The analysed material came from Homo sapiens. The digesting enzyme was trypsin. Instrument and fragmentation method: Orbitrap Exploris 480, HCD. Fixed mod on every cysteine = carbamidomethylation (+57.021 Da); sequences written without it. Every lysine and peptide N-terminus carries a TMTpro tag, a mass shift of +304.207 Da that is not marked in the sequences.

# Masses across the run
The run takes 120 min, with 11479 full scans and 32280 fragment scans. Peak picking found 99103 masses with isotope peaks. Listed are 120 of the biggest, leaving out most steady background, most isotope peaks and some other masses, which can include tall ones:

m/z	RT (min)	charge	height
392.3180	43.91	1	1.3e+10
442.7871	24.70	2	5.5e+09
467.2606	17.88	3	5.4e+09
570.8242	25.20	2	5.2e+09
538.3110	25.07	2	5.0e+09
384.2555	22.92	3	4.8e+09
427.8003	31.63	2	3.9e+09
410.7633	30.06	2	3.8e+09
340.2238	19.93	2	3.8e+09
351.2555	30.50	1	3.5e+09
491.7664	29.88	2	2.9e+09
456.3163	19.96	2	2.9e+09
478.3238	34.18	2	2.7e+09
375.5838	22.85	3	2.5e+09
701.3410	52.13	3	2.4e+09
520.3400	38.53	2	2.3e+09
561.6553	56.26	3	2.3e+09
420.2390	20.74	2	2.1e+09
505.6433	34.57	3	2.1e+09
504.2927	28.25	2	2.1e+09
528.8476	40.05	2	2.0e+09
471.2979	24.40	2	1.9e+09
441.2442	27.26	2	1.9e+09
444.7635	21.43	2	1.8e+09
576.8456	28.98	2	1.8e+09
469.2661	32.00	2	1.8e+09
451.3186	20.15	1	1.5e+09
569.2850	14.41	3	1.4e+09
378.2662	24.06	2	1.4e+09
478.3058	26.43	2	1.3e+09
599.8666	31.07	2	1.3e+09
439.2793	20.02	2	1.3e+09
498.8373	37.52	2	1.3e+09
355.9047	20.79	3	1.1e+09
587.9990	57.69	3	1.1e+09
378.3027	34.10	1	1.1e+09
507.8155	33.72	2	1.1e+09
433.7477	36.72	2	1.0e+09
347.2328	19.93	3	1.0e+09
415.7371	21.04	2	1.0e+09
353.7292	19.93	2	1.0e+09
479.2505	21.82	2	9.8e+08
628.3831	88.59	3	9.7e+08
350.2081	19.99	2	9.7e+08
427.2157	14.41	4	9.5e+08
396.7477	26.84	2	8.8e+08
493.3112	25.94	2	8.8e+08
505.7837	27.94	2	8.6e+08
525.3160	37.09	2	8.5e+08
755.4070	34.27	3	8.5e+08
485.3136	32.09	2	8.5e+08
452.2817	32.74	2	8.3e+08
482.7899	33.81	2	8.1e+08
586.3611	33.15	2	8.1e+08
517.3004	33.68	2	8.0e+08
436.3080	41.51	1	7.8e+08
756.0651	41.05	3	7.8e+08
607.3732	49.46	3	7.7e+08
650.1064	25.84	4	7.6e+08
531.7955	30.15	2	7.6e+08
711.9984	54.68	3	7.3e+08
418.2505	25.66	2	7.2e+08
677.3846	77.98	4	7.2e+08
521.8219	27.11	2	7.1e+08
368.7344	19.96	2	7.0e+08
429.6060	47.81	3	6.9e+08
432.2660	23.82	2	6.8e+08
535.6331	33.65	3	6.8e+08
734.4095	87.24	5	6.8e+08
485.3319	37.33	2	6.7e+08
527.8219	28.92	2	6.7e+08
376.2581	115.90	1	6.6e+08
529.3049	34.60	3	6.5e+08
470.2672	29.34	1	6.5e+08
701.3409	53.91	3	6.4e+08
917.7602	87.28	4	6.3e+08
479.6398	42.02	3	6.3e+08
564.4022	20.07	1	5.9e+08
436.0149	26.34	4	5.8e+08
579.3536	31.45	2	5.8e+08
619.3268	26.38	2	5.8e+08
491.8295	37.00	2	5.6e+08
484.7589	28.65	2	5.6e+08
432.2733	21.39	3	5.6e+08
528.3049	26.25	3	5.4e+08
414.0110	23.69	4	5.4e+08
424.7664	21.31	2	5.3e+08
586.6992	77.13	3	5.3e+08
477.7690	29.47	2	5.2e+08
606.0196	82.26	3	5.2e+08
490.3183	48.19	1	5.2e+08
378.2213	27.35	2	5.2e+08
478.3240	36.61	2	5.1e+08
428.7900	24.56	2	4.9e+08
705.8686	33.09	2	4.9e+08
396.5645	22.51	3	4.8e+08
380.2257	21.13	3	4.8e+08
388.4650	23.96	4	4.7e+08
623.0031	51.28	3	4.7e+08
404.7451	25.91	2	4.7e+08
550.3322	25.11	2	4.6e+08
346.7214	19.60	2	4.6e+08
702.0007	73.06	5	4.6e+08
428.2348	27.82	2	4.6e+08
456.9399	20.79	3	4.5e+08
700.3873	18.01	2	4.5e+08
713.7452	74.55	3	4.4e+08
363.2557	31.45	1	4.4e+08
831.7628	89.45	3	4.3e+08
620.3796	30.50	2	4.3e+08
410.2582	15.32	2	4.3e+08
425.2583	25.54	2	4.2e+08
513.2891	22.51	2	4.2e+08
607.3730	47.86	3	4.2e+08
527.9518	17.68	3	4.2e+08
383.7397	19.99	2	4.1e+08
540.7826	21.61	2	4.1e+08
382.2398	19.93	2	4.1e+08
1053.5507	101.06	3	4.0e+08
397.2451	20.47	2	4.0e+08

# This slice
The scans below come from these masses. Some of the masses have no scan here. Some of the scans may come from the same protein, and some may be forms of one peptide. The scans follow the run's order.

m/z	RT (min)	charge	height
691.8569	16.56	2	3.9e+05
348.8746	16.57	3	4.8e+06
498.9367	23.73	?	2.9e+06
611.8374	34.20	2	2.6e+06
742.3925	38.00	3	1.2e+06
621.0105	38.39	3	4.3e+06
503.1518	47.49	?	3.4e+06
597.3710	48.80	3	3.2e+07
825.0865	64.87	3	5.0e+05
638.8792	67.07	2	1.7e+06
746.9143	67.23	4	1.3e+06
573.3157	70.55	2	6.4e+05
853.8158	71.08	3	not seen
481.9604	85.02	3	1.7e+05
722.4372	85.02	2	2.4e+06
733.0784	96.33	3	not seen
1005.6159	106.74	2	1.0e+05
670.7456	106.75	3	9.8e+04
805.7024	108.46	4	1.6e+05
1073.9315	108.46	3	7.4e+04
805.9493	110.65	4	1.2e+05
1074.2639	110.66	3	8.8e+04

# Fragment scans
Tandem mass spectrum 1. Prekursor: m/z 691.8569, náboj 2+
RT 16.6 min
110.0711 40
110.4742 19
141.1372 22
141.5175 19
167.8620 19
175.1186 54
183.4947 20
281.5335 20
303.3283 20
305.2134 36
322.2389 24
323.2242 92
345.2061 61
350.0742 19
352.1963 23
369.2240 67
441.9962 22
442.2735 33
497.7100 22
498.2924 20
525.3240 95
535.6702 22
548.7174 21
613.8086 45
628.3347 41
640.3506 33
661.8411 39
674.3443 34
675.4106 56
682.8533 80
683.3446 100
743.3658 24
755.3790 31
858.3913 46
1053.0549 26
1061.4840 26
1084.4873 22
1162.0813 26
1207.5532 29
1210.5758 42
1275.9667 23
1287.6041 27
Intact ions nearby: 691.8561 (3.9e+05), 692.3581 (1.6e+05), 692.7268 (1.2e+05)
Interpreted peaks:
* 175.1186 = y1 +R
* 369.2240 = y3 +PP
* 525.3240 = y4 +R
* 640.3506 = y5 +D
* 755.3790 = y6 +D
* 442.2735 = b1 +H
* 628.3347 = b3 +AD
* 743.3658 = b4 +D
* 858.3913 = b5 +D
* 352.1963 = y3-NH3
* 682.8533 = prec-H2O(2+)
* 683.3446 = prec-NH3(2+)
* 110.0711 = immonium H
* 305.2134 = tag ion
Best match: HADDDRPPR, almost certain, 99%
Protein: Eukaryotic translation initiation factor 3 subunit A (EIF3A, Q14152)

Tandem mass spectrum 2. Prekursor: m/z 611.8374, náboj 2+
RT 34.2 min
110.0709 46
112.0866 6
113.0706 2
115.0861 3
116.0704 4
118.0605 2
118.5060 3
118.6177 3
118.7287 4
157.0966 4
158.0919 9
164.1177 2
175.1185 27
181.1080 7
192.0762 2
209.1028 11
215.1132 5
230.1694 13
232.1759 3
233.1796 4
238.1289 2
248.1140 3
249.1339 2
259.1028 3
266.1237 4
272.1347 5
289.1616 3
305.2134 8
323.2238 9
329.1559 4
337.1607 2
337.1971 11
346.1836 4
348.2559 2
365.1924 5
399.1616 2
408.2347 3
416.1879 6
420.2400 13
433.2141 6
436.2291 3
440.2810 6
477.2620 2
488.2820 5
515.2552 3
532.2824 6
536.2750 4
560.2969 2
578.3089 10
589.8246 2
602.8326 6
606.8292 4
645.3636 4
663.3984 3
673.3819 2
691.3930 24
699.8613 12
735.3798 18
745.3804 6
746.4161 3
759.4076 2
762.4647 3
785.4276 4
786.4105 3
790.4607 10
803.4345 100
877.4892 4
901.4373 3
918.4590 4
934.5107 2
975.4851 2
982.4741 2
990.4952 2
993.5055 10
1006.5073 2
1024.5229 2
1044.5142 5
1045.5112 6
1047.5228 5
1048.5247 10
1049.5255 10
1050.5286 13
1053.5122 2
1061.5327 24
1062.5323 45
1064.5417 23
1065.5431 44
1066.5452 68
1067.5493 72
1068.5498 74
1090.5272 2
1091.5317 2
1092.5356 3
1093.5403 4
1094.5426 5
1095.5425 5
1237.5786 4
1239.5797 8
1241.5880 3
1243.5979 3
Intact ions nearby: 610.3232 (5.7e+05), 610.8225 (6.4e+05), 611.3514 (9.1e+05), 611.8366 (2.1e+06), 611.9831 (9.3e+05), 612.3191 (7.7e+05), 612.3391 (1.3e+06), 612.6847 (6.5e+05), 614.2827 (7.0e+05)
Interpreted peaks:
* 175.1185 = y1 +R
* 289.1616 = y3 +GG
* 346.1836 = y4 +G
* 433.2141 = y5 +S
* 532.2824 = y6 +V
* 645.3636 = y7 +L
* 746.4161 = y8 +T
* 803.4345 = y9 +G
* 420.2400 = b1 +D
* 477.2620 = b2 +G
* 578.3089 = b3 +T
* 691.3930 = b4 +L
* 790.4607 = b5 +V
* 877.4892 = b6 +S
* 934.5107 = b7 +G
* 158.0919 = y1-NH3
* 215.1132 = y2-NH3
* 272.1347 = y3-NH3
* 329.1559 = y4-NH3
* 416.1879 = y5-NH3
* 515.2552 = y6-NH3
* 785.4276 = y9-H2O
* 786.4105 = y9-NH3
* 560.2969 = b3-H2O
* 673.3819 = b4-H2O
* 663.3984 = a4
* 762.4647 = a5
* 602.8326 = prec-H2O(2+)
* 259.1028 = int SGGG
* 112.0866 = immonium R-NH3
* 305.2134 = tag ion
Best match: DGTLVSGGGR, almost certain, 99%
Protein: Echinoderm microtubule-associated protein-like 2 (EML2, O95834)

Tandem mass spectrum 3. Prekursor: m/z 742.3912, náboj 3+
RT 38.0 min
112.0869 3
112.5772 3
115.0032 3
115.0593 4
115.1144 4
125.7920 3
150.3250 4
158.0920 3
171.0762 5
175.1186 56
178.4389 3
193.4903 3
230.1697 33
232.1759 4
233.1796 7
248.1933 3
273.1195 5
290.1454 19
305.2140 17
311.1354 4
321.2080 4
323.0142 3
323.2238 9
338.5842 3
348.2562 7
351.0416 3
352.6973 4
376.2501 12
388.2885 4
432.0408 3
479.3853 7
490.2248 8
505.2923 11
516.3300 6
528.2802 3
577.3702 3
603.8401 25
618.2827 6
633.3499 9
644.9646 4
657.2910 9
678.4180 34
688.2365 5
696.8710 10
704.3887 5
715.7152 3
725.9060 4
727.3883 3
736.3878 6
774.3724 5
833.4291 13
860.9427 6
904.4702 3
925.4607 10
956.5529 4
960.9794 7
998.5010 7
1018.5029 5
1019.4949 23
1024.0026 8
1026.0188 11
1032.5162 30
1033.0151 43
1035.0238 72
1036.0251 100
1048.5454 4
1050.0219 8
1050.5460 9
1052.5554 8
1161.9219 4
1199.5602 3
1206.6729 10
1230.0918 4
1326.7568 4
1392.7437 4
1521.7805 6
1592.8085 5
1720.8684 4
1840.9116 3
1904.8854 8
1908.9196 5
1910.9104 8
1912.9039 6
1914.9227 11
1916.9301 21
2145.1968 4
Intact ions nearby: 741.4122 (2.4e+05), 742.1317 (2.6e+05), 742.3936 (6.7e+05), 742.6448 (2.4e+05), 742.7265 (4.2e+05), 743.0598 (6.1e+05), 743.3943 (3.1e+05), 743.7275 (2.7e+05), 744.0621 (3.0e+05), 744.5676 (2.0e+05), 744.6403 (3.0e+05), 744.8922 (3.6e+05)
Interpreted peaks:
* 175.1186 = y1 +R
* 1392.7437 = y9
* 696.8710 = y9(2+)
* 1521.7805 = y10 +E
* 1592.8085 = y11 +A
* 1720.8684 = y12 +Q
* 860.9427 = y12(2+)
* 925.4607 = y13(2+) +E
* 376.2501 = b1 +A
* 505.2923 = b2 +E
* 633.3499 = b3 +Q
* 704.3887 = b4 +A
* 833.4291 = b5 +E
* 904.4702 = b6 +A
* 1026.0188 = b13(2+)
* 158.0920 = y1-NH3
* 348.2562 = a1
* 736.3878 = prec-H2O(3+)
* 112.0869 = immonium R-NH3
* 305.2140 = tag ion
Best match: AEQAEAEQKQAEER, almost certain, 99%
Protein: Tropomyosin alpha-3 chain (TPM3, P06753)

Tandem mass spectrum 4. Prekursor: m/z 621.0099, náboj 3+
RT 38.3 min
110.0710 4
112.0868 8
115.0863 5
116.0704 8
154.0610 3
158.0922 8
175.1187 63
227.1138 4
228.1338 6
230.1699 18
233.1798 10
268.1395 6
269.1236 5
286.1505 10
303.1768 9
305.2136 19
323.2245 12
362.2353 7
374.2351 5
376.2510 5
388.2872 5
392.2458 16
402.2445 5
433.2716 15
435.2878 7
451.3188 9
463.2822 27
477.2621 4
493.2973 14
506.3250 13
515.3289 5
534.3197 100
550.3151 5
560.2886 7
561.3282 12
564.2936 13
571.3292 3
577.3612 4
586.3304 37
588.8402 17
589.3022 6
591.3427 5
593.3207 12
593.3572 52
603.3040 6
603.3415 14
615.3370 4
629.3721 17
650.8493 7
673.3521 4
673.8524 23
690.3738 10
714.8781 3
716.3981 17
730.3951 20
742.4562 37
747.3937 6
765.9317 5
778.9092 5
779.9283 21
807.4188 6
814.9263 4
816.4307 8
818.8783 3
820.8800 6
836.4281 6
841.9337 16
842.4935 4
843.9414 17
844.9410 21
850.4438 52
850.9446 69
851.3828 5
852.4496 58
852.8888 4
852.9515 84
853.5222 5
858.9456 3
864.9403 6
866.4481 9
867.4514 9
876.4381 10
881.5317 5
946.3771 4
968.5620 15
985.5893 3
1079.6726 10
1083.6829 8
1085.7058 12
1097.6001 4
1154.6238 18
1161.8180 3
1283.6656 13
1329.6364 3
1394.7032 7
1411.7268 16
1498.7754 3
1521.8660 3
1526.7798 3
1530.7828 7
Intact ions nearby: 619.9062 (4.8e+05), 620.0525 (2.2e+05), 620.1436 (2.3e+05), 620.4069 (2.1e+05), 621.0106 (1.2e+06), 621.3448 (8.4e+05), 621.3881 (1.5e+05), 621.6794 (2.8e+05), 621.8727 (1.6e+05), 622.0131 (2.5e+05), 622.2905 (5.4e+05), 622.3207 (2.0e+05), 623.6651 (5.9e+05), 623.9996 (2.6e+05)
Interpreted peaks:
* 175.1187 = y1 +R
* 303.1768 = y2 +Q
* 402.2445 = y3 +V
* 515.3289 = y4 +L
* 629.3721 = y5 +N
* 742.4562 = y6 +L
* 985.5893 = y8 +SR
* 493.2973 = y8(2+)
* 586.3304 = y10(2+) +GE
* 650.8493 = y11(2+) +E
* 714.8781 = y12(2+) +Q
* 433.2716 = b1 +Q
* 561.3282 = b2 +Q
* 690.3738 = b3 +E
* 747.3937 = b4 +G
* 876.4381 = b5 +E
* 560.2886 = b7(2+) +SR
* 673.8524 = b9(2+) +LN
* 730.3951 = b10(2+) +L
* 779.9283 = b11(2+) +V
* 158.0922 = y1-NH3
* 286.1505 = y2-NH3
* 881.5317 = y7-NH3
* 968.5620 = y8-NH3
* 1097.6001 = y9-NH3
* 1154.6238 = y10-NH3
* 1283.6656 = y11-NH3
* 1411.7268 = y12-NH3
* 673.3521 = b3-NH3
* 615.3370 = prec-NH3(3+)
* 112.0868 = immonium R-NH3
* 305.2136 = tag ion
Best match: QQEGESRLNLVQR, almost certain, 99%
Protein: L-lactate dehydrogenase A chain (LDHA, P00338) (or a close relative)

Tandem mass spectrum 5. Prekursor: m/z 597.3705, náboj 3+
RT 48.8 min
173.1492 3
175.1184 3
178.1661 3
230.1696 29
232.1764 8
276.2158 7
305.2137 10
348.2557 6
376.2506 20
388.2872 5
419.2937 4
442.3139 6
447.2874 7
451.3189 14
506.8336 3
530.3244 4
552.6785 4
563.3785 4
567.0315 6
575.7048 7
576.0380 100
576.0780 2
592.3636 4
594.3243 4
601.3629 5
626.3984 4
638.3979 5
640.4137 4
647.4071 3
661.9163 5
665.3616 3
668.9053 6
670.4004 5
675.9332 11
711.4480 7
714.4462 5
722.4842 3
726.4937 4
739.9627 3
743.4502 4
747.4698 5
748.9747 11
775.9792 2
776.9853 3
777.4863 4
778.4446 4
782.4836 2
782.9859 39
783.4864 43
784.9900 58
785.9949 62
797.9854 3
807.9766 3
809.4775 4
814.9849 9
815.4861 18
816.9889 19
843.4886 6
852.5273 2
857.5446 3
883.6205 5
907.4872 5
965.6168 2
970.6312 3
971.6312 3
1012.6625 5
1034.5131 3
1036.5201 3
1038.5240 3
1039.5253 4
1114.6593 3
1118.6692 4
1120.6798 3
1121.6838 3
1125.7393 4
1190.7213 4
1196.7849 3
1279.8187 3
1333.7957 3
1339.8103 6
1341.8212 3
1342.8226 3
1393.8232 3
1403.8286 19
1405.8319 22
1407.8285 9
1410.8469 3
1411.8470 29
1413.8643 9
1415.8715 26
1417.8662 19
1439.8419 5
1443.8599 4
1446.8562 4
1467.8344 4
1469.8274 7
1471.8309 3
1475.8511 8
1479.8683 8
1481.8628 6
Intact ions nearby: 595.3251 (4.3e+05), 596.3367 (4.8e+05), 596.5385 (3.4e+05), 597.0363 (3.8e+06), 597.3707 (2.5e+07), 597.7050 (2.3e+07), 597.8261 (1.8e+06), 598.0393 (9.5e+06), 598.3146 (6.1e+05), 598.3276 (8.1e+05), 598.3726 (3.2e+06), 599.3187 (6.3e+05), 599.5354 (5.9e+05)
Interpreted peaks:
* 451.3189 = y1 +K
* 883.6205 = y2 +K
* 442.3139 = y2(2+)
* 1012.6625 = y3 +E
* 506.8336 = y3(2+)
* 1125.7393 = y4 +L
* 563.3785 = y4(2+)
* 1196.7849 = y5 +A
* 376.2506 = b1 +A
* 447.2874 = b2 +A
* 594.3243 = b3 +M[Oxidation]
* 665.3616 = b4 +A
* 778.4446 = b5 +L
* 907.4872 = b6 +E
* 670.4004 = b7(2+) +K
* 1279.8187 = y6-CH4SO
* 530.3244 = b3-CH4SO
* 601.3629 = b4-CH4SO
* 714.4462 = b5-CH4SO
* 843.4886 = b6-CH4SO
* 348.2557 = a1
* 419.2937 = a2
* 576.0380 = prec-CH4SO(3+)
* 305.2137 = tag ion
Best match: AAM[Oxidation]ALEKK, highly likely, 90%
Protein: Ferritin light chain (FTL, P02792)

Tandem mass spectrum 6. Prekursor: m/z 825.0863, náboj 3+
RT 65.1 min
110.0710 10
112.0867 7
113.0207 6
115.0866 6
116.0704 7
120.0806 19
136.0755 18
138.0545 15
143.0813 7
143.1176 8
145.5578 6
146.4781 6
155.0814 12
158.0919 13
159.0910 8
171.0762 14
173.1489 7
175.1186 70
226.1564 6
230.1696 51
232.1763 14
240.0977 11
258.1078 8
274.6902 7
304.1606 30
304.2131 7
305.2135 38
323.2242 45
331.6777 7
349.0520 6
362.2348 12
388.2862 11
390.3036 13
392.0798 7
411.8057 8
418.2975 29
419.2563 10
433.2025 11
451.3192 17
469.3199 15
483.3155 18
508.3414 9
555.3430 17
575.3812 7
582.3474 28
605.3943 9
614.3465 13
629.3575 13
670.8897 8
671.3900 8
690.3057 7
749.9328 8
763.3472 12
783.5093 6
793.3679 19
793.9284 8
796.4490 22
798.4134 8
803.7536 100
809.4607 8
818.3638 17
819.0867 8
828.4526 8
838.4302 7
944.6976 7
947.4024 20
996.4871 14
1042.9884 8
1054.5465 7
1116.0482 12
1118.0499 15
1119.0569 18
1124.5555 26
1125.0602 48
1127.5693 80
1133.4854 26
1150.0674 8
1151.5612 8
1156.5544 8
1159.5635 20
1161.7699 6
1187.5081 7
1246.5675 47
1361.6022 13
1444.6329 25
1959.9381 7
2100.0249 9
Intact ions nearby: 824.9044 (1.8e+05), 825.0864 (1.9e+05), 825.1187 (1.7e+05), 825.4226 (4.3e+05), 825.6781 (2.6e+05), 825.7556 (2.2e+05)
Interpreted peaks:
* 175.1186 = y1 +R
* 304.1606 = y2 +E
* 433.2025 = y3 +E
* 690.3057 = y5 +QE
* 818.3638 = y6 +Q
* 947.4024 = y7 +E
* 1133.4854 = y8 +W
* 1246.5675 = y9 +L
* 1361.6022 = y10 +D
* 418.2975 = b1 +I
* 483.3155 = b3(2+) +KD
* 614.3465 = b5(2+) +M[Oxidation]D
* 670.8897 = b6(2+) +L
* 828.4526 = b8(2+) +WE
* 1150.0674 = b13(2+)
* 158.0919 = y1-NH3
* 1444.6329 = y11-CH4SO
* 390.3036 = a1
* 803.7536 = prec-CH4SO(3+)
* 819.0867 = prec-H2O(3+)
* 112.0867 = immonium R-NH3
* 159.0910 = immonium W
* 305.2135 = tag ion
* 671.3900 = b6(2+) 13C
Best match: IKDM[Oxidation]DLWEQQEEER, almost certain, 99%
Protein: Eukaryotic translation initiation factor 3 subunit A (EIF3A, Q14152)

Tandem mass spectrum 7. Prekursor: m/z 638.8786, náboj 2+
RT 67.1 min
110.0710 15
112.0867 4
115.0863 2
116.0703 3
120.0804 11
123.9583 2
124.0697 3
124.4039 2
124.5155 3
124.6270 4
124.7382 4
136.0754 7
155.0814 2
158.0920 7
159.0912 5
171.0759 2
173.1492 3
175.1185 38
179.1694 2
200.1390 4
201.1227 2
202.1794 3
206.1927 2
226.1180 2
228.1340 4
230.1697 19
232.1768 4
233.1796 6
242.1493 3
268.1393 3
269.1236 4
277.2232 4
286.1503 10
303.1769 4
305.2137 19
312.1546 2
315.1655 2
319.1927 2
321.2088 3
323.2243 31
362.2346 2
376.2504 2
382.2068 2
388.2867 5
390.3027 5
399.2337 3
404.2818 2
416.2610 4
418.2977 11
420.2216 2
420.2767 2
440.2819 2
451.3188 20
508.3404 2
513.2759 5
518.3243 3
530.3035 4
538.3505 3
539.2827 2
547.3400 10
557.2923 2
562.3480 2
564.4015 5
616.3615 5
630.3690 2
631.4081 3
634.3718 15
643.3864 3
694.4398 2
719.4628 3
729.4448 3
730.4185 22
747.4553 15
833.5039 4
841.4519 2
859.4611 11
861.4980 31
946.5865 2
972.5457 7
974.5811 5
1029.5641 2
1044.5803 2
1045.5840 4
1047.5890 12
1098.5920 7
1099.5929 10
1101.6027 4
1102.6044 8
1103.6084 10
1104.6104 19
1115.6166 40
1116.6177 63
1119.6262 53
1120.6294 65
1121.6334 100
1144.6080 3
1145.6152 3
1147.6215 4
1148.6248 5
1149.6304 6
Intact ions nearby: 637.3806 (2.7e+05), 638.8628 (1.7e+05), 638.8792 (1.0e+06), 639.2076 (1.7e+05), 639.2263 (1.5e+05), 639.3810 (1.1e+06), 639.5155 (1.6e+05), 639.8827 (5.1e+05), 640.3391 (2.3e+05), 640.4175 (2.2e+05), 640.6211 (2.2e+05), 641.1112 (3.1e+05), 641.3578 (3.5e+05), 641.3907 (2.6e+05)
Interpreted peaks:
* 175.1185 = y1 +R
* 303.1769 = y2 +Q
* 416.2610 = y3 +I
* 530.3035 = y4 +N
* 643.3864 = y5 +L
* 730.4185 = y6 +S
* 859.4611 = y7 +E
* 418.2977 = b1 +L
* 547.3400 = b2 +E
* 634.3718 = b3 +S
* 747.4553 = b4 +L
* 861.4980 = b5 +N
* 974.5811 = b6 +I
* 158.0920 = y1-NH3
* 286.1503 = y2-NH3
* 399.2337 = y3-NH3
* 513.2759 = y4-NH3
* 841.4519 = y7-H2O
* 616.3615 = b3-H2O
* 729.4448 = b4-H2O
* 390.3027 = a1
* 719.4628 = a4
* 833.5039 = a5
* 946.5865 = a6
* 630.3690 = prec-NH3(2+)
* 315.1655 = int SLN
* 112.0867 = immonium R-NH3
* 305.2137 = tag ion
Best match: LESLNIQR, almost certain, 99%
Protein: Eukaryotic translation initiation factor 3 subunit A (EIF3A, Q14152)

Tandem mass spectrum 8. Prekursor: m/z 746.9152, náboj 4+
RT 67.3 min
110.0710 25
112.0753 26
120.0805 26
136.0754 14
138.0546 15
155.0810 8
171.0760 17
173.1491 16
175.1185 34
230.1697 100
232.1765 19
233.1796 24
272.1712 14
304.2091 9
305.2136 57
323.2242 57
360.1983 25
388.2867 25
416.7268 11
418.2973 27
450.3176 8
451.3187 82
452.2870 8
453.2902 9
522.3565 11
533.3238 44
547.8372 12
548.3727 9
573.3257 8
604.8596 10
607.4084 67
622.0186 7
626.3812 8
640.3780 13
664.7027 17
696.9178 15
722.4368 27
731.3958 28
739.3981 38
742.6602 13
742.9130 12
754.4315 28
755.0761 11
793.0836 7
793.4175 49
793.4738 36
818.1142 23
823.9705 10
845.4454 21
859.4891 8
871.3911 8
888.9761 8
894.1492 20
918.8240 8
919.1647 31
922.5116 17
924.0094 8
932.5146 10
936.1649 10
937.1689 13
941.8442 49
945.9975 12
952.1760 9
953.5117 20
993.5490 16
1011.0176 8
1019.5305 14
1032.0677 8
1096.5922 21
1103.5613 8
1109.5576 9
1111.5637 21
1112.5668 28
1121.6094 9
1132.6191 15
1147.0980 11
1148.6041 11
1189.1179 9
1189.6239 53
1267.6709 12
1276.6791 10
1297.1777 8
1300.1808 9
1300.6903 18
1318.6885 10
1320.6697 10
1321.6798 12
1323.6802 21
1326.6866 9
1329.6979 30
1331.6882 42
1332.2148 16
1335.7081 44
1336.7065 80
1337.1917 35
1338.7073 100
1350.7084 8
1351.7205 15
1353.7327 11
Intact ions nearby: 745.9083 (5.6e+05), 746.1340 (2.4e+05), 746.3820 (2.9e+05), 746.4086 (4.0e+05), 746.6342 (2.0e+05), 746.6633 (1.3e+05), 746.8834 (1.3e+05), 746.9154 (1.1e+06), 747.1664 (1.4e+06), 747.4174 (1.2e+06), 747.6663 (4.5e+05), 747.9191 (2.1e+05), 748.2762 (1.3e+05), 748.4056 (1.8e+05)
Interpreted peaks:
* 451.3187 = y1 +K
* 722.4368 = y3 +E[Methyl]Q
* 793.4738 = y4 +A
* 922.5116 = y5 +E
* 993.5490 = y6 +A
* 1121.6094 = y7 +Q
* 1321.6798 = y9 +AE
* 739.3981 = y10(2+) +R
* 888.9761 = y13(2+) +ALD
* 945.9975 = y14(2+) +N
* 818.1142 = y16(3+) +KE
* 418.2973 = b1 +L
* 533.3238 = b2 +D
* 547.8372 = b4(2+) +KE
* 604.8596 = b5(2+) +N
* 640.3780 = b6(2+) +A
* 696.9178 = b7(2+) +L
* 754.4315 = b8(2+) +D
* 932.5146 = b11(2+) +RAE
* 622.0186 = b11(3+)
* 664.7027 = b12(3+) +Q
* 1032.0677 = b13(2+) +A
* 1096.5922 = b14(2+) +E
* 731.3958 = b14(3+)
* 755.0761 = b15(3+) +A
* 1267.6709 = b17(2+) +E[Methyl]Q
* 845.4454 = b17(3+)
* 823.9705 = b9-NH3(2+)
* 859.4891 = b10-NH3(2+)
* 924.0094 = b11-NH3(2+)
* 742.6602 = prec-NH3(4+)
* 305.2136 = tag ion
* 742.9130 = prec-NH3(4+) 13C
Best match: LDKENALDRAEQAEAE[Methyl]QK, highly likely, 90%
Protein: Tropomyosin alpha-3 chain (TPM3, P06753)

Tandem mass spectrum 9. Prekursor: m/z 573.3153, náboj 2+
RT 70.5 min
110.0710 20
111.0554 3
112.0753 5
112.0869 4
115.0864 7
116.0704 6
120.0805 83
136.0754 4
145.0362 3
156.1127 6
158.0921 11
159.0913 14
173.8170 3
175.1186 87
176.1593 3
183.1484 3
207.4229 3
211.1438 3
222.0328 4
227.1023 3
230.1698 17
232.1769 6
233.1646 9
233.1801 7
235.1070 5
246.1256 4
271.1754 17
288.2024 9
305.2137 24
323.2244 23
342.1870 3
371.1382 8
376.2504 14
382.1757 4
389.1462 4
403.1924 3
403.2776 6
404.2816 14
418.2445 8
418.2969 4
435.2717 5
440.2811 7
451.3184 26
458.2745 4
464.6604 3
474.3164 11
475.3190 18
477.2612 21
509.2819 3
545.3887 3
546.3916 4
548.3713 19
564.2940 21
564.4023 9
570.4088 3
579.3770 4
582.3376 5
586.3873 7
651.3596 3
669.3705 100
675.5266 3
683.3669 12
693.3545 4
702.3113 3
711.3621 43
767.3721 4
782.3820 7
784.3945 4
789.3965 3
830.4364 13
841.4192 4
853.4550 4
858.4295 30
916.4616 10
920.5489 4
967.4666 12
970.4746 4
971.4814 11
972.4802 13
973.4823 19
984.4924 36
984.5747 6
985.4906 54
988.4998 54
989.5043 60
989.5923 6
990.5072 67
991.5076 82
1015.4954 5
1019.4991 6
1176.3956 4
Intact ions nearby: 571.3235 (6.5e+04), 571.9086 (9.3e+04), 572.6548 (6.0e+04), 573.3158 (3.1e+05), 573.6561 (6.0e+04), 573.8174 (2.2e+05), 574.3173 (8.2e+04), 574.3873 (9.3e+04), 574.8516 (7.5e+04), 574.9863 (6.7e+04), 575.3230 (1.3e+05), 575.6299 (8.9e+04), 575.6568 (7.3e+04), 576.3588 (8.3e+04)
Interpreted peaks:
* 175.1186 = y1 +R
* 288.2024 = y2 +I
* 435.2717 = y3 +F
* 582.3376 = y4 +F
* 669.3705 = y5 +S
* 784.3945 = y6 +D
* 477.2612 = b2 +GD
* 564.2940 = b3 +S
* 711.3621 = b4 +F
* 858.4295 = b5 +F
* 158.0921 = y1-NH3
* 271.1754 = y2-NH3
* 418.2445 = y3-NH3
* 651.3596 = y5-H2O
* 767.3721 = y6-NH3
* 693.3545 = b4-H2O
* 683.3669 = a4
* 830.4364 = a5
* 382.1757 = int SFF
* 112.0869 = immonium R-NH3
* 120.0805 = immonium F
* 305.2137 = tag ion
Best match: GDSFFIR, almost certain, 99%
Protein: Tight junction protein 2 (TJP2, Q9UDY2)

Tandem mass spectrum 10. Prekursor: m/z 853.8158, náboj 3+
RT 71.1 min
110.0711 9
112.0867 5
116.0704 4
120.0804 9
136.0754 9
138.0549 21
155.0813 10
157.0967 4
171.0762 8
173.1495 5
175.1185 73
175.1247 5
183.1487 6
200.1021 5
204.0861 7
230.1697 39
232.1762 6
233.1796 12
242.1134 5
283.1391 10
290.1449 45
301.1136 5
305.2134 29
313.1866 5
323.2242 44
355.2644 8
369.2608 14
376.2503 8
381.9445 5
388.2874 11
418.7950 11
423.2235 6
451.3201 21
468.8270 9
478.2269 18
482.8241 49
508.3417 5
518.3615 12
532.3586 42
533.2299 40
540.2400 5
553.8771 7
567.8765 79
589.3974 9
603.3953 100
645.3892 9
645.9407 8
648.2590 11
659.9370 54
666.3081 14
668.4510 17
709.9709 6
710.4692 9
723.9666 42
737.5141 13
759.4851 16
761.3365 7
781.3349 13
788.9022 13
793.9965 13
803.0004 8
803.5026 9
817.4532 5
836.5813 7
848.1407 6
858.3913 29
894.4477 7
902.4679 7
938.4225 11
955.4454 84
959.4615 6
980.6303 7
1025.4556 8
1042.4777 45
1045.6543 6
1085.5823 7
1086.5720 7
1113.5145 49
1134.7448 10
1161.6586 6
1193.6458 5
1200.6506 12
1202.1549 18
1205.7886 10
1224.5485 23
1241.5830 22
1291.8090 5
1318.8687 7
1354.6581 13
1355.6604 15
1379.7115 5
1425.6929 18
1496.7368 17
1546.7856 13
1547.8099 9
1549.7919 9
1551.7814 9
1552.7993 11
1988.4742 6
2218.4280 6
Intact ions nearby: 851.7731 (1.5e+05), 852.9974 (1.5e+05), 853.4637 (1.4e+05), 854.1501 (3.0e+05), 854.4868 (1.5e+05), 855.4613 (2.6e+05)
Interpreted peaks:
* 175.1185 = y1 +R
* 290.1449 = y2 +D
* 533.2299 = y4 +QD
* 648.2590 = y5 +D
* 761.3365 = y6 +L
* 858.3913 = y7 +P
* 955.4454 = y8 +P
* 478.2269 = y8(2+)
* 1042.4777 = y9 +S
* 1113.5145 = y10 +A
* 1241.5830 = y11 +Q
* 1354.6581 = y12 +L
* 1425.6929 = y13 +A
* 1496.7368 = y14 +A
* 737.5141 = b1 +K
* 369.2608 = b1(2+)
* 836.5813 = b2 +V
* 418.7950 = b2(2+)
* 482.8241 = b3(2+) +Q
* 532.3586 = b4(2+) +V
* 1134.7448 = b5 +A
* 567.8765 = b5(2+)
* 1205.7886 = b6 +A
* 603.3953 = b6(2+)
* 1318.8687 = b7 +L
* 659.9370 = b7(2+)
* 723.9666 = b8(2+) +Q
* 759.4851 = b9(2+) +A
* 803.0004 = b10(2+) +S
* 938.4225 = y8-NH3
* 1025.4556 = y9-NH3
* 1224.5485 = y11-NH3
* 793.9965 = b10-H2O(2+)
* 848.1407 = prec-NH3(3+)
* 200.1021 = int QA
* 313.1866 = int ALQ
* 423.2235 = int PPLD
* 666.3081 = int PPLDQD
* 112.0867 = immonium R-NH3
* 305.2134 = tag ion
* 803.5026 = b10(2+) 13C
* 1355.6604 = y12 13C
Best match: KVQVAALQASPPLDQDDR, almost certain, 99%
Protein: Tight junction protein 2 (TJP2, Q9UDY2)

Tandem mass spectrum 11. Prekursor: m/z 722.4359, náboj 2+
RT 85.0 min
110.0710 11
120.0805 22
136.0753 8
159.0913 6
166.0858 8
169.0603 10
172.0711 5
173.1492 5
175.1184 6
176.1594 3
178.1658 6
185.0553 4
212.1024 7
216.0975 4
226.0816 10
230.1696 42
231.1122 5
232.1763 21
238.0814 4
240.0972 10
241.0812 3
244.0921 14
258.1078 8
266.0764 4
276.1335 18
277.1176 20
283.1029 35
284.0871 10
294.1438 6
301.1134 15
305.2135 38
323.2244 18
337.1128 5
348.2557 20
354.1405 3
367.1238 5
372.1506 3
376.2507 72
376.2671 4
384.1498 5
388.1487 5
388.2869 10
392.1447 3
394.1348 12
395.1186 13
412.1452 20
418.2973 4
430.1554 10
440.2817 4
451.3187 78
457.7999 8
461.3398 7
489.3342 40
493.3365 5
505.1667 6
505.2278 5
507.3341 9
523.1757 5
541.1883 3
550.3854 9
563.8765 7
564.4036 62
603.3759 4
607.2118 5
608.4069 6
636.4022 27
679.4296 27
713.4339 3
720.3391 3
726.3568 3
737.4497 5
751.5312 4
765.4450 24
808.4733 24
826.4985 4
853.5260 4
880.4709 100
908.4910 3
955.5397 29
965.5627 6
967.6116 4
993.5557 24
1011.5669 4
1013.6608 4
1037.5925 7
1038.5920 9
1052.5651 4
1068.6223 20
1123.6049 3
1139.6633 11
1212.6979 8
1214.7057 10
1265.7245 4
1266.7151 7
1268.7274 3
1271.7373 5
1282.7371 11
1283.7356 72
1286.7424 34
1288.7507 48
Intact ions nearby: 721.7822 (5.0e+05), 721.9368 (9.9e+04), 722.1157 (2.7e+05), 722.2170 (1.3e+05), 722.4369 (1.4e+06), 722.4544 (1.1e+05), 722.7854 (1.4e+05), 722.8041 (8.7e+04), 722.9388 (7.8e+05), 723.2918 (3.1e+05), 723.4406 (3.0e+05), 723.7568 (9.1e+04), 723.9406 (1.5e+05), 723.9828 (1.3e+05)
Interpreted peaks:
* 451.3187 = y1 +K
* 564.4036 = y2 +I
* 679.4296 = y3 +D
* 808.4733 = y4 +Q[Deamidated]
* 955.5397 = y5 +F
* 1068.6223 = y6 +L
* 376.2507 = b1 +A
* 489.3342 = b2 +L
* 636.4022 = b3 +F
* 765.4450 = b4 +Q[Deamidated]
* 880.4709 = b5 +D
* 993.5557 = b6 +I
* 348.2557 = a1
* 461.3398 = a2
* 608.4069 = a3
* 737.4497 = a4
* 965.5627 = a6
* 713.4339 = prec-H2O(2+)
* 277.1176 = int FQ[Deamidated]
* 392.1447 = int FQ[Deamidated]D
* 505.2278 = int LFQ[Deamidated]D
* 120.0805 = immonium F
* 305.2135 = tag ion
Best match: ALFQ[Deamidated]DIK, almost certain, 99%
Protein: Ferritin light chain (FTL, P02792)

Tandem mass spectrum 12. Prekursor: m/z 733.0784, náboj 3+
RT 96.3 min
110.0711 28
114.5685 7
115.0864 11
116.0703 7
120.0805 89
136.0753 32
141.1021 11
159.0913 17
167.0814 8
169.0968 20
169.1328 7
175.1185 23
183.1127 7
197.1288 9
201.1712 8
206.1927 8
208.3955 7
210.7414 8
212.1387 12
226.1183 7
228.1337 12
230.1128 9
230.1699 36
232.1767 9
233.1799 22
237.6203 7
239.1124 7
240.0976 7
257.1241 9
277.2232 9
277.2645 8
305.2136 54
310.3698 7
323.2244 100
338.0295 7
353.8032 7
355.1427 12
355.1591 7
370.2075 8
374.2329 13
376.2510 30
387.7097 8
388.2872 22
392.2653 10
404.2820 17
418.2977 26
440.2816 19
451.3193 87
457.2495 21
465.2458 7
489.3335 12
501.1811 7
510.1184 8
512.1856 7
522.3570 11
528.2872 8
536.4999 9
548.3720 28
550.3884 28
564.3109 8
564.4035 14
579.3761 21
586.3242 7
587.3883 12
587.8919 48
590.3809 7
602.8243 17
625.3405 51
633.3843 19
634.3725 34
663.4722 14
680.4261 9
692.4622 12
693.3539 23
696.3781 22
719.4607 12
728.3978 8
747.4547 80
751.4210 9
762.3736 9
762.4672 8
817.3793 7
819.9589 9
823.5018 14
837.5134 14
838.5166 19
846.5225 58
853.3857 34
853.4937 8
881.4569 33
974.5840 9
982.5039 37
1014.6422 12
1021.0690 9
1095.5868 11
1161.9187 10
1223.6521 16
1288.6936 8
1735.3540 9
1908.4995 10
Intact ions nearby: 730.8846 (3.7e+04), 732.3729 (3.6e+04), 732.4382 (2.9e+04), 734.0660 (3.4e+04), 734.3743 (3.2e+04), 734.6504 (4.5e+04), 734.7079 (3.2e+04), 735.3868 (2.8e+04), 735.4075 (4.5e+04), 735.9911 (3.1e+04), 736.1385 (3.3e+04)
Interpreted peaks:
* 175.1185 = y1 +R
* 457.2495 = y4 +PGQ
* 528.2872 = y5 +A
* 625.3405 = y6 +P
* 696.3781 = y7 +A
* 881.4569 = y9 +GQ
* 982.5039 = y10 +T
* 1095.5868 = y11 +L
* 1223.6521 = y12 +Q
* 404.2820 = b1 +V
* 634.3725 = b3 +TE
* 747.4547 = b4 +L
* 846.5225 = b5 +V
* 974.5840 = b6 +Q
* 719.4607 = a4
* 226.1183 = int APG
* 257.1241 = int GQA
* 370.2075 = int QQL
* 305.2136 = tag ion
Best match: VTELVQQLTGQAPAPGQR, almost certain, 99%
Protein: Ubiquitin-like modifier-activating enzyme 7 (UBA7, P41226)

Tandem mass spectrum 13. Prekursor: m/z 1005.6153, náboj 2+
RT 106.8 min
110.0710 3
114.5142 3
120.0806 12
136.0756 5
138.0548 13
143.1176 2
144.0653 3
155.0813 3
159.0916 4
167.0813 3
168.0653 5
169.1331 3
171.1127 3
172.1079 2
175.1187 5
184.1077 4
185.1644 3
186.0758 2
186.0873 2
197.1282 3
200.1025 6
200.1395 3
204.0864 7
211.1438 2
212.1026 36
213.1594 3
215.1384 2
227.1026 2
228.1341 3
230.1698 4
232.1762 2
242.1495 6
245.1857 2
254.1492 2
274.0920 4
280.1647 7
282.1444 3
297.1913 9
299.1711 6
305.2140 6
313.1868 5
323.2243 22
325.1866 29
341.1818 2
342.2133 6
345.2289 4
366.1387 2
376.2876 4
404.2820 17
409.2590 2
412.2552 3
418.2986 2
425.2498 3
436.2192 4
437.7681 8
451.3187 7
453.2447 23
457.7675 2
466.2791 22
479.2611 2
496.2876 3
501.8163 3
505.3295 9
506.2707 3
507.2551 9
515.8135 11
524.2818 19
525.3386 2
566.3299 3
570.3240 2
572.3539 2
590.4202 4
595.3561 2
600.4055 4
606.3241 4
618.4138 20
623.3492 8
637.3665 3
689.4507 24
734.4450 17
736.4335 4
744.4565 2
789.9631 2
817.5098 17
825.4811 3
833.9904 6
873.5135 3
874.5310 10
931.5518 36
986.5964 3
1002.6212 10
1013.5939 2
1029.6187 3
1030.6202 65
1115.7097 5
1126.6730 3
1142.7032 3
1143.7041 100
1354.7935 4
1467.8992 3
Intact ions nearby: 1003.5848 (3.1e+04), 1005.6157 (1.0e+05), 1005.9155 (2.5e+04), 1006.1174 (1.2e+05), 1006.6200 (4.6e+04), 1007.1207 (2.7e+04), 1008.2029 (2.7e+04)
Interpreted peaks:
* 245.1857 = y2 +LL
* 404.2820 = b1 +V
* 505.3295 = b2 +T
* 618.4138 = b3 +I
* 689.4507 = b4 +A
* 817.5098 = b5 +Q
* 874.5310 = b6 +G
* 931.5518 = b7 +G
* 1030.6202 = b8 +V
* 1143.7041 = b9 +L
* 1354.7935 = b11 +PN
* 600.4055 = b3-H2O
* 1013.5939 = b8-NH3
* 1126.6730 = b9-NH3
* 376.2876 = a1
* 590.4202 = a3
* 1002.6212 = a8
* 1115.7097 = a9
* 143.1176 = int AV-CO
* 171.1127 = int AV
* 172.1079 = int AQ-CO
* 184.1077 = int PN-CO
* 185.1644 = int VL-CO
* 186.0873 = int QG
* 197.1282 = int TI-H2O
* 200.1025 = int AQ
* 200.1395 = int NI-CO
* 211.1438 = int LP
* 212.1026 = int PN
* 213.1594 = int VL
* 215.1384 = int TI
* 228.1341 = int NI
* 242.1495 = int IQ
* 299.1711 = int QAV
* 313.1868 = int IAQ
* 325.1866 = int LPN
* 412.2552 = int IQAV
* 453.2447 = int PNIQ
* 524.2818 = int PNIQA
* 623.3492 = int PNIQAV
* 305.2140 = tag ion
Best match: VTIAQGGVLPNIQAVLL, almost certain, 99%
Protein: Histone H2A type 1-D (H2AC7, P20671) (or a close relative)

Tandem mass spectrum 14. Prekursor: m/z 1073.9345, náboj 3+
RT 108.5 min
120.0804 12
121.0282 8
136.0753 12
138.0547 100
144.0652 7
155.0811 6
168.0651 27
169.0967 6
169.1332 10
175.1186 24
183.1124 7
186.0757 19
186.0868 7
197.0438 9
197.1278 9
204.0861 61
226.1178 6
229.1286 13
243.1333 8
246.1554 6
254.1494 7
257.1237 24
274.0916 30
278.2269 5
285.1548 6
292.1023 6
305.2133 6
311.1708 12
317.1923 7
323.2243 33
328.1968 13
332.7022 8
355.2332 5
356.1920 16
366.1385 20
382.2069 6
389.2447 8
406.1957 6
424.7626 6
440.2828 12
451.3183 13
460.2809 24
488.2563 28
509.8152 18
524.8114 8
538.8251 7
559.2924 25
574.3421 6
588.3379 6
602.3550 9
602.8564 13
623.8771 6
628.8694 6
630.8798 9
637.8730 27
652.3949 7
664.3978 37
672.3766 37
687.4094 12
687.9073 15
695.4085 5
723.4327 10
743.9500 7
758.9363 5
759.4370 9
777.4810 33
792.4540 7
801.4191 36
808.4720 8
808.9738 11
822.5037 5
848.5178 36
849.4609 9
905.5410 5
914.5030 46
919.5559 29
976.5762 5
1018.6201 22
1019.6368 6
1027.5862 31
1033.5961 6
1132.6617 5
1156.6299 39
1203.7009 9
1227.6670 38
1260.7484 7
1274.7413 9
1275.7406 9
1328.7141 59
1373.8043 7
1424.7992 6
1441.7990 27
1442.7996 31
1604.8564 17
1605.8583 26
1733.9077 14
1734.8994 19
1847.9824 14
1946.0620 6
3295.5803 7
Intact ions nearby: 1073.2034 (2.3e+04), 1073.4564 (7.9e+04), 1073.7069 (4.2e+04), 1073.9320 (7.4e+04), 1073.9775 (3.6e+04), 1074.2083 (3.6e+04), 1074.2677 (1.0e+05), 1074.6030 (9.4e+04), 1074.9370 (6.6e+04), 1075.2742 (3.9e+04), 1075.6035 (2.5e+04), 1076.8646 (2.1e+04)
Interpreted peaks:
* 175.1186 = y1 +R
* 246.1554 = y2 +A
* 317.1923 = y3 +A
* 488.2563 = y5 +GN
* 559.2924 = y6 +A
* 672.3766 = y7 +L
* 801.4191 = y8 +E
* 914.5030 = y9 +L
* 1027.5862 = y10 +I
* 1156.6299 = y11 +E
* 1227.6670 = y12 +A
* 1328.7141 = y13 +T
* 1441.7990 = y14 +L
* 1604.8564 = y15 +Y
* 1733.9077 = y16 +E
* 1946.0620 = y18 +VL
* 1132.6617 = b9
* 1203.7009 = b10 +A
* 1274.7413 = b11 +A
* 1373.8043 = b12 +V
* 229.1286 = y2-NH3
* 186.0868 = int GAG
* 226.1178 = int GAP
* 257.1237 = int NAA
* 355.2332 = int LAAV
* 356.1920 = int LAGN
* 406.1957 = int LEY
* 136.0753 = immonium Y
* 305.2133 = tag ion
* 1275.7406 = b11 13C
* 1442.7996 = y14 13C
* 1605.8583 = y15 13C
* 1734.8994 = y16 13C
Best match: VGAGAPVYLAAVLEYLTAEILELAGNAAR, almost certain, 99%
Protein: Histone H2A type 1-D (H2AC7, P20671) (or a close relative)

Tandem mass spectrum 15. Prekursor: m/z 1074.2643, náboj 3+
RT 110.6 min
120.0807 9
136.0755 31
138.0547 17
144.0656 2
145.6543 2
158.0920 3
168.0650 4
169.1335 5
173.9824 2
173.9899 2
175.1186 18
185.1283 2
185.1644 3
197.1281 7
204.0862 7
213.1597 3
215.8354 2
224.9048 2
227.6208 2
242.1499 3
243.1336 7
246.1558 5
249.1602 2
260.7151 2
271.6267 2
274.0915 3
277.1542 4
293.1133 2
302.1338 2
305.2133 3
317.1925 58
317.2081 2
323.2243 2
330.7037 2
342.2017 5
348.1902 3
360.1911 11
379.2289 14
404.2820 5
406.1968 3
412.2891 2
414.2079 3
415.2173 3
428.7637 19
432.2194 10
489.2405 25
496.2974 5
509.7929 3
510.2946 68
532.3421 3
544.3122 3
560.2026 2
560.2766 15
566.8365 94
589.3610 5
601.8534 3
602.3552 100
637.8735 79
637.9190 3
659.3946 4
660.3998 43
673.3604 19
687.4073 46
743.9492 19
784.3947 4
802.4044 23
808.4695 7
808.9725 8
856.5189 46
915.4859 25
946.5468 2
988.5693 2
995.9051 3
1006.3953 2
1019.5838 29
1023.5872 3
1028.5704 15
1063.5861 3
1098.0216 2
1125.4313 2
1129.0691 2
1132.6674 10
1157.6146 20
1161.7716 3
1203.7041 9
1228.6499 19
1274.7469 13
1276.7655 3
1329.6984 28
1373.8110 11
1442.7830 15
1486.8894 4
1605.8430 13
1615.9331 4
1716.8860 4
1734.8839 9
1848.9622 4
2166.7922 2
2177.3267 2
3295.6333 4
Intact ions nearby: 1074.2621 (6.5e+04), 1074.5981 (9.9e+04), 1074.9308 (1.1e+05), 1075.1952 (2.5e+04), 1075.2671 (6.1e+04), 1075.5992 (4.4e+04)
Compared with scan 14, this peptide measures about 0.99 Da heavier. Recurring here: that scan's b9, b10, b11, b12, y1, y2 and y3. Shifted by that mass: scan 14's y5 to 489.2405, y6 to 560.2766, y7 to 673.3604, y8 to 802.4044, y9 to 915.4859.
Interpreted peaks:
* 175.1186 = y1 +R
* 246.1558 = y2 +A
* 317.1925 = y3 +A
* 432.2194 = y4 +N[Deamidated]
* 489.2405 = y5 +G
* 560.2766 = y6 +A
* 673.3604 = y7 +L
* 802.4044 = y8 +E
* 915.4859 = y9 +L
* 1028.5704 = y10 +I
* 1157.6146 = y11 +E
* 1228.6499 = y12 +A
* 1329.6984 = y13 +T
* 1442.7830 = y14 +L
* 1605.8430 = y15 +Y
* 1734.8839 = y16 +E
* 404.2820 = b1 +V
* 532.3421 = b3 +GA
* 589.3610 = b4 +G
* 660.3998 = b5 +A
* 856.5189 = b7 +PV
* 1019.5838 = b8 +Y
* 1132.6674 = b9 +L
* 1203.7041 = b10 +A
* 1274.7469 = b11 +A
* 1373.8110 = b12 +V
* 1486.8894 = b13 +L
* 1615.9331 = b14 +E
* 158.0920 = y1-NH3
* 414.2079 = y4-H2O
* 784.3947 = y8-H2O
* 1716.8860 = y16-H2O
* 169.1335 = int PV-CO
* 185.1283 = int LA
* 185.1644 = int VL-CO
* 197.1281 = int PV
* 213.1597 = int VL
* 242.1499 = int AAV
* 243.1336 = int LE
* 249.1602 = int YL-CO
* 277.1542 = int YL
* 293.1133 = int EY
* 302.1338 = int TAE
* 342.2017 = int VLE
* 348.1902 = int YLA
* 360.1911 = int PVY
* 406.1968 = int LEY
* 415.2173 = int LTAE
* 544.3122 = int PVYLA
* 136.0755 = immonium Y
* 305.2133 = tag ion
Best match: VGAGAPVYLAAVLEYLTAEILELAGN[Deamidated]AAR, almost certain, 99%
Protein: Histone H2A type 1-D (H2AC7, P20671) (or a close relative)

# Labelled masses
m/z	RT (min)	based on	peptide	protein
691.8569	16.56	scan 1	HADDDRPPR	EIF3A
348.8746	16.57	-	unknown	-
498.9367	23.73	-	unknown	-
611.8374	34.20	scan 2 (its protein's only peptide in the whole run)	DGTLVSGGGR	EML2 (rests on one peptide)
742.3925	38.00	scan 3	AEQAEAEQKQAEER	TPM3
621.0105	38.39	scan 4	QQEGESRLNLVQR	LDHA (or a close relative)
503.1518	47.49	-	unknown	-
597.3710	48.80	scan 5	AAM[Oxidation]ALEKK	FTL
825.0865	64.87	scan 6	IKDM[Oxidation]DLWEQQEEER	EIF3A
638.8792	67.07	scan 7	LESLNIQR	EIF3A
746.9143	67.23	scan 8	LDKENALDRAEQAEAE[Methyl]QK	TPM3
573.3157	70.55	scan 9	GDSFFIR	TJP2
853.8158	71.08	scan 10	KVQVAALQASPPLDQDDR	TJP2
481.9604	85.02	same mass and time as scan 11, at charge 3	ALFQ[Deamidated]DIK	FTL
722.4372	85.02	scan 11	ALFQ[Deamidated]DIK	FTL
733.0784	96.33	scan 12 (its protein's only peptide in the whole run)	VTELVQQLTGQAPAPGQR	UBA7 (rests on one peptide)
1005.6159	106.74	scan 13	VTIAQGGVLPNIQAVLL	H2AC7 (or a close relative)
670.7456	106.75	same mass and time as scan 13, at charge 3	VTIAQGGVLPNIQAVLL	H2AC7 (or a close relative)
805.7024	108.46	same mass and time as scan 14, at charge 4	VGAGAPVYLAAVLEYLTAEILELAGNAAR	H2AC7 (or a close relative)
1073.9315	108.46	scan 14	VGAGAPVYLAAVLEYLTAEILELAGNAAR	H2AC7 (or a close relative)
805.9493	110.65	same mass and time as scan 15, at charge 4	VGAGAPVYLAAVLEYLTAEILELAGN[Deamidated]AAR	H2AC7 (or a close relative)
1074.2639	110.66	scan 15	VGAGAPVYLAAVLEYLTAEILELAGN[Deamidated]AAR	H2AC7 (or a close relative)

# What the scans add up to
- Scans 1, 6 and 7: 3 peptides of Eukaryotic translation initiation factor 3 subunit A (EIF3A, Q14152). These scans cover residues 582-589, 719-732 and 1011-1019 of its 1382 residues.
- Scans 3 and 8: 2 peptides of Tropomyosin alpha-3 chain (TPM3, P06753). These scans cover residues 14-36 of its 285 residues.
- Scans 5 and 11: 2 peptides of Ferritin light chain (FTL, P02792). These scans cover residues 77-83 and 99-106 of its 175 residues.
- Scans 9 and 10: 2 peptides of Tight junction protein 2 (TJP2, Q9UDY2). These scans cover residues 121-138 and 604-610 of its 1190 residues.
- Scans 13, 14 and 15: 2 peptides of Histone H2A type 1-D (H2AC7, P20671). These scans cover residues 44-72 and 101-117 of its 130 residues. Each could also come from a close relative.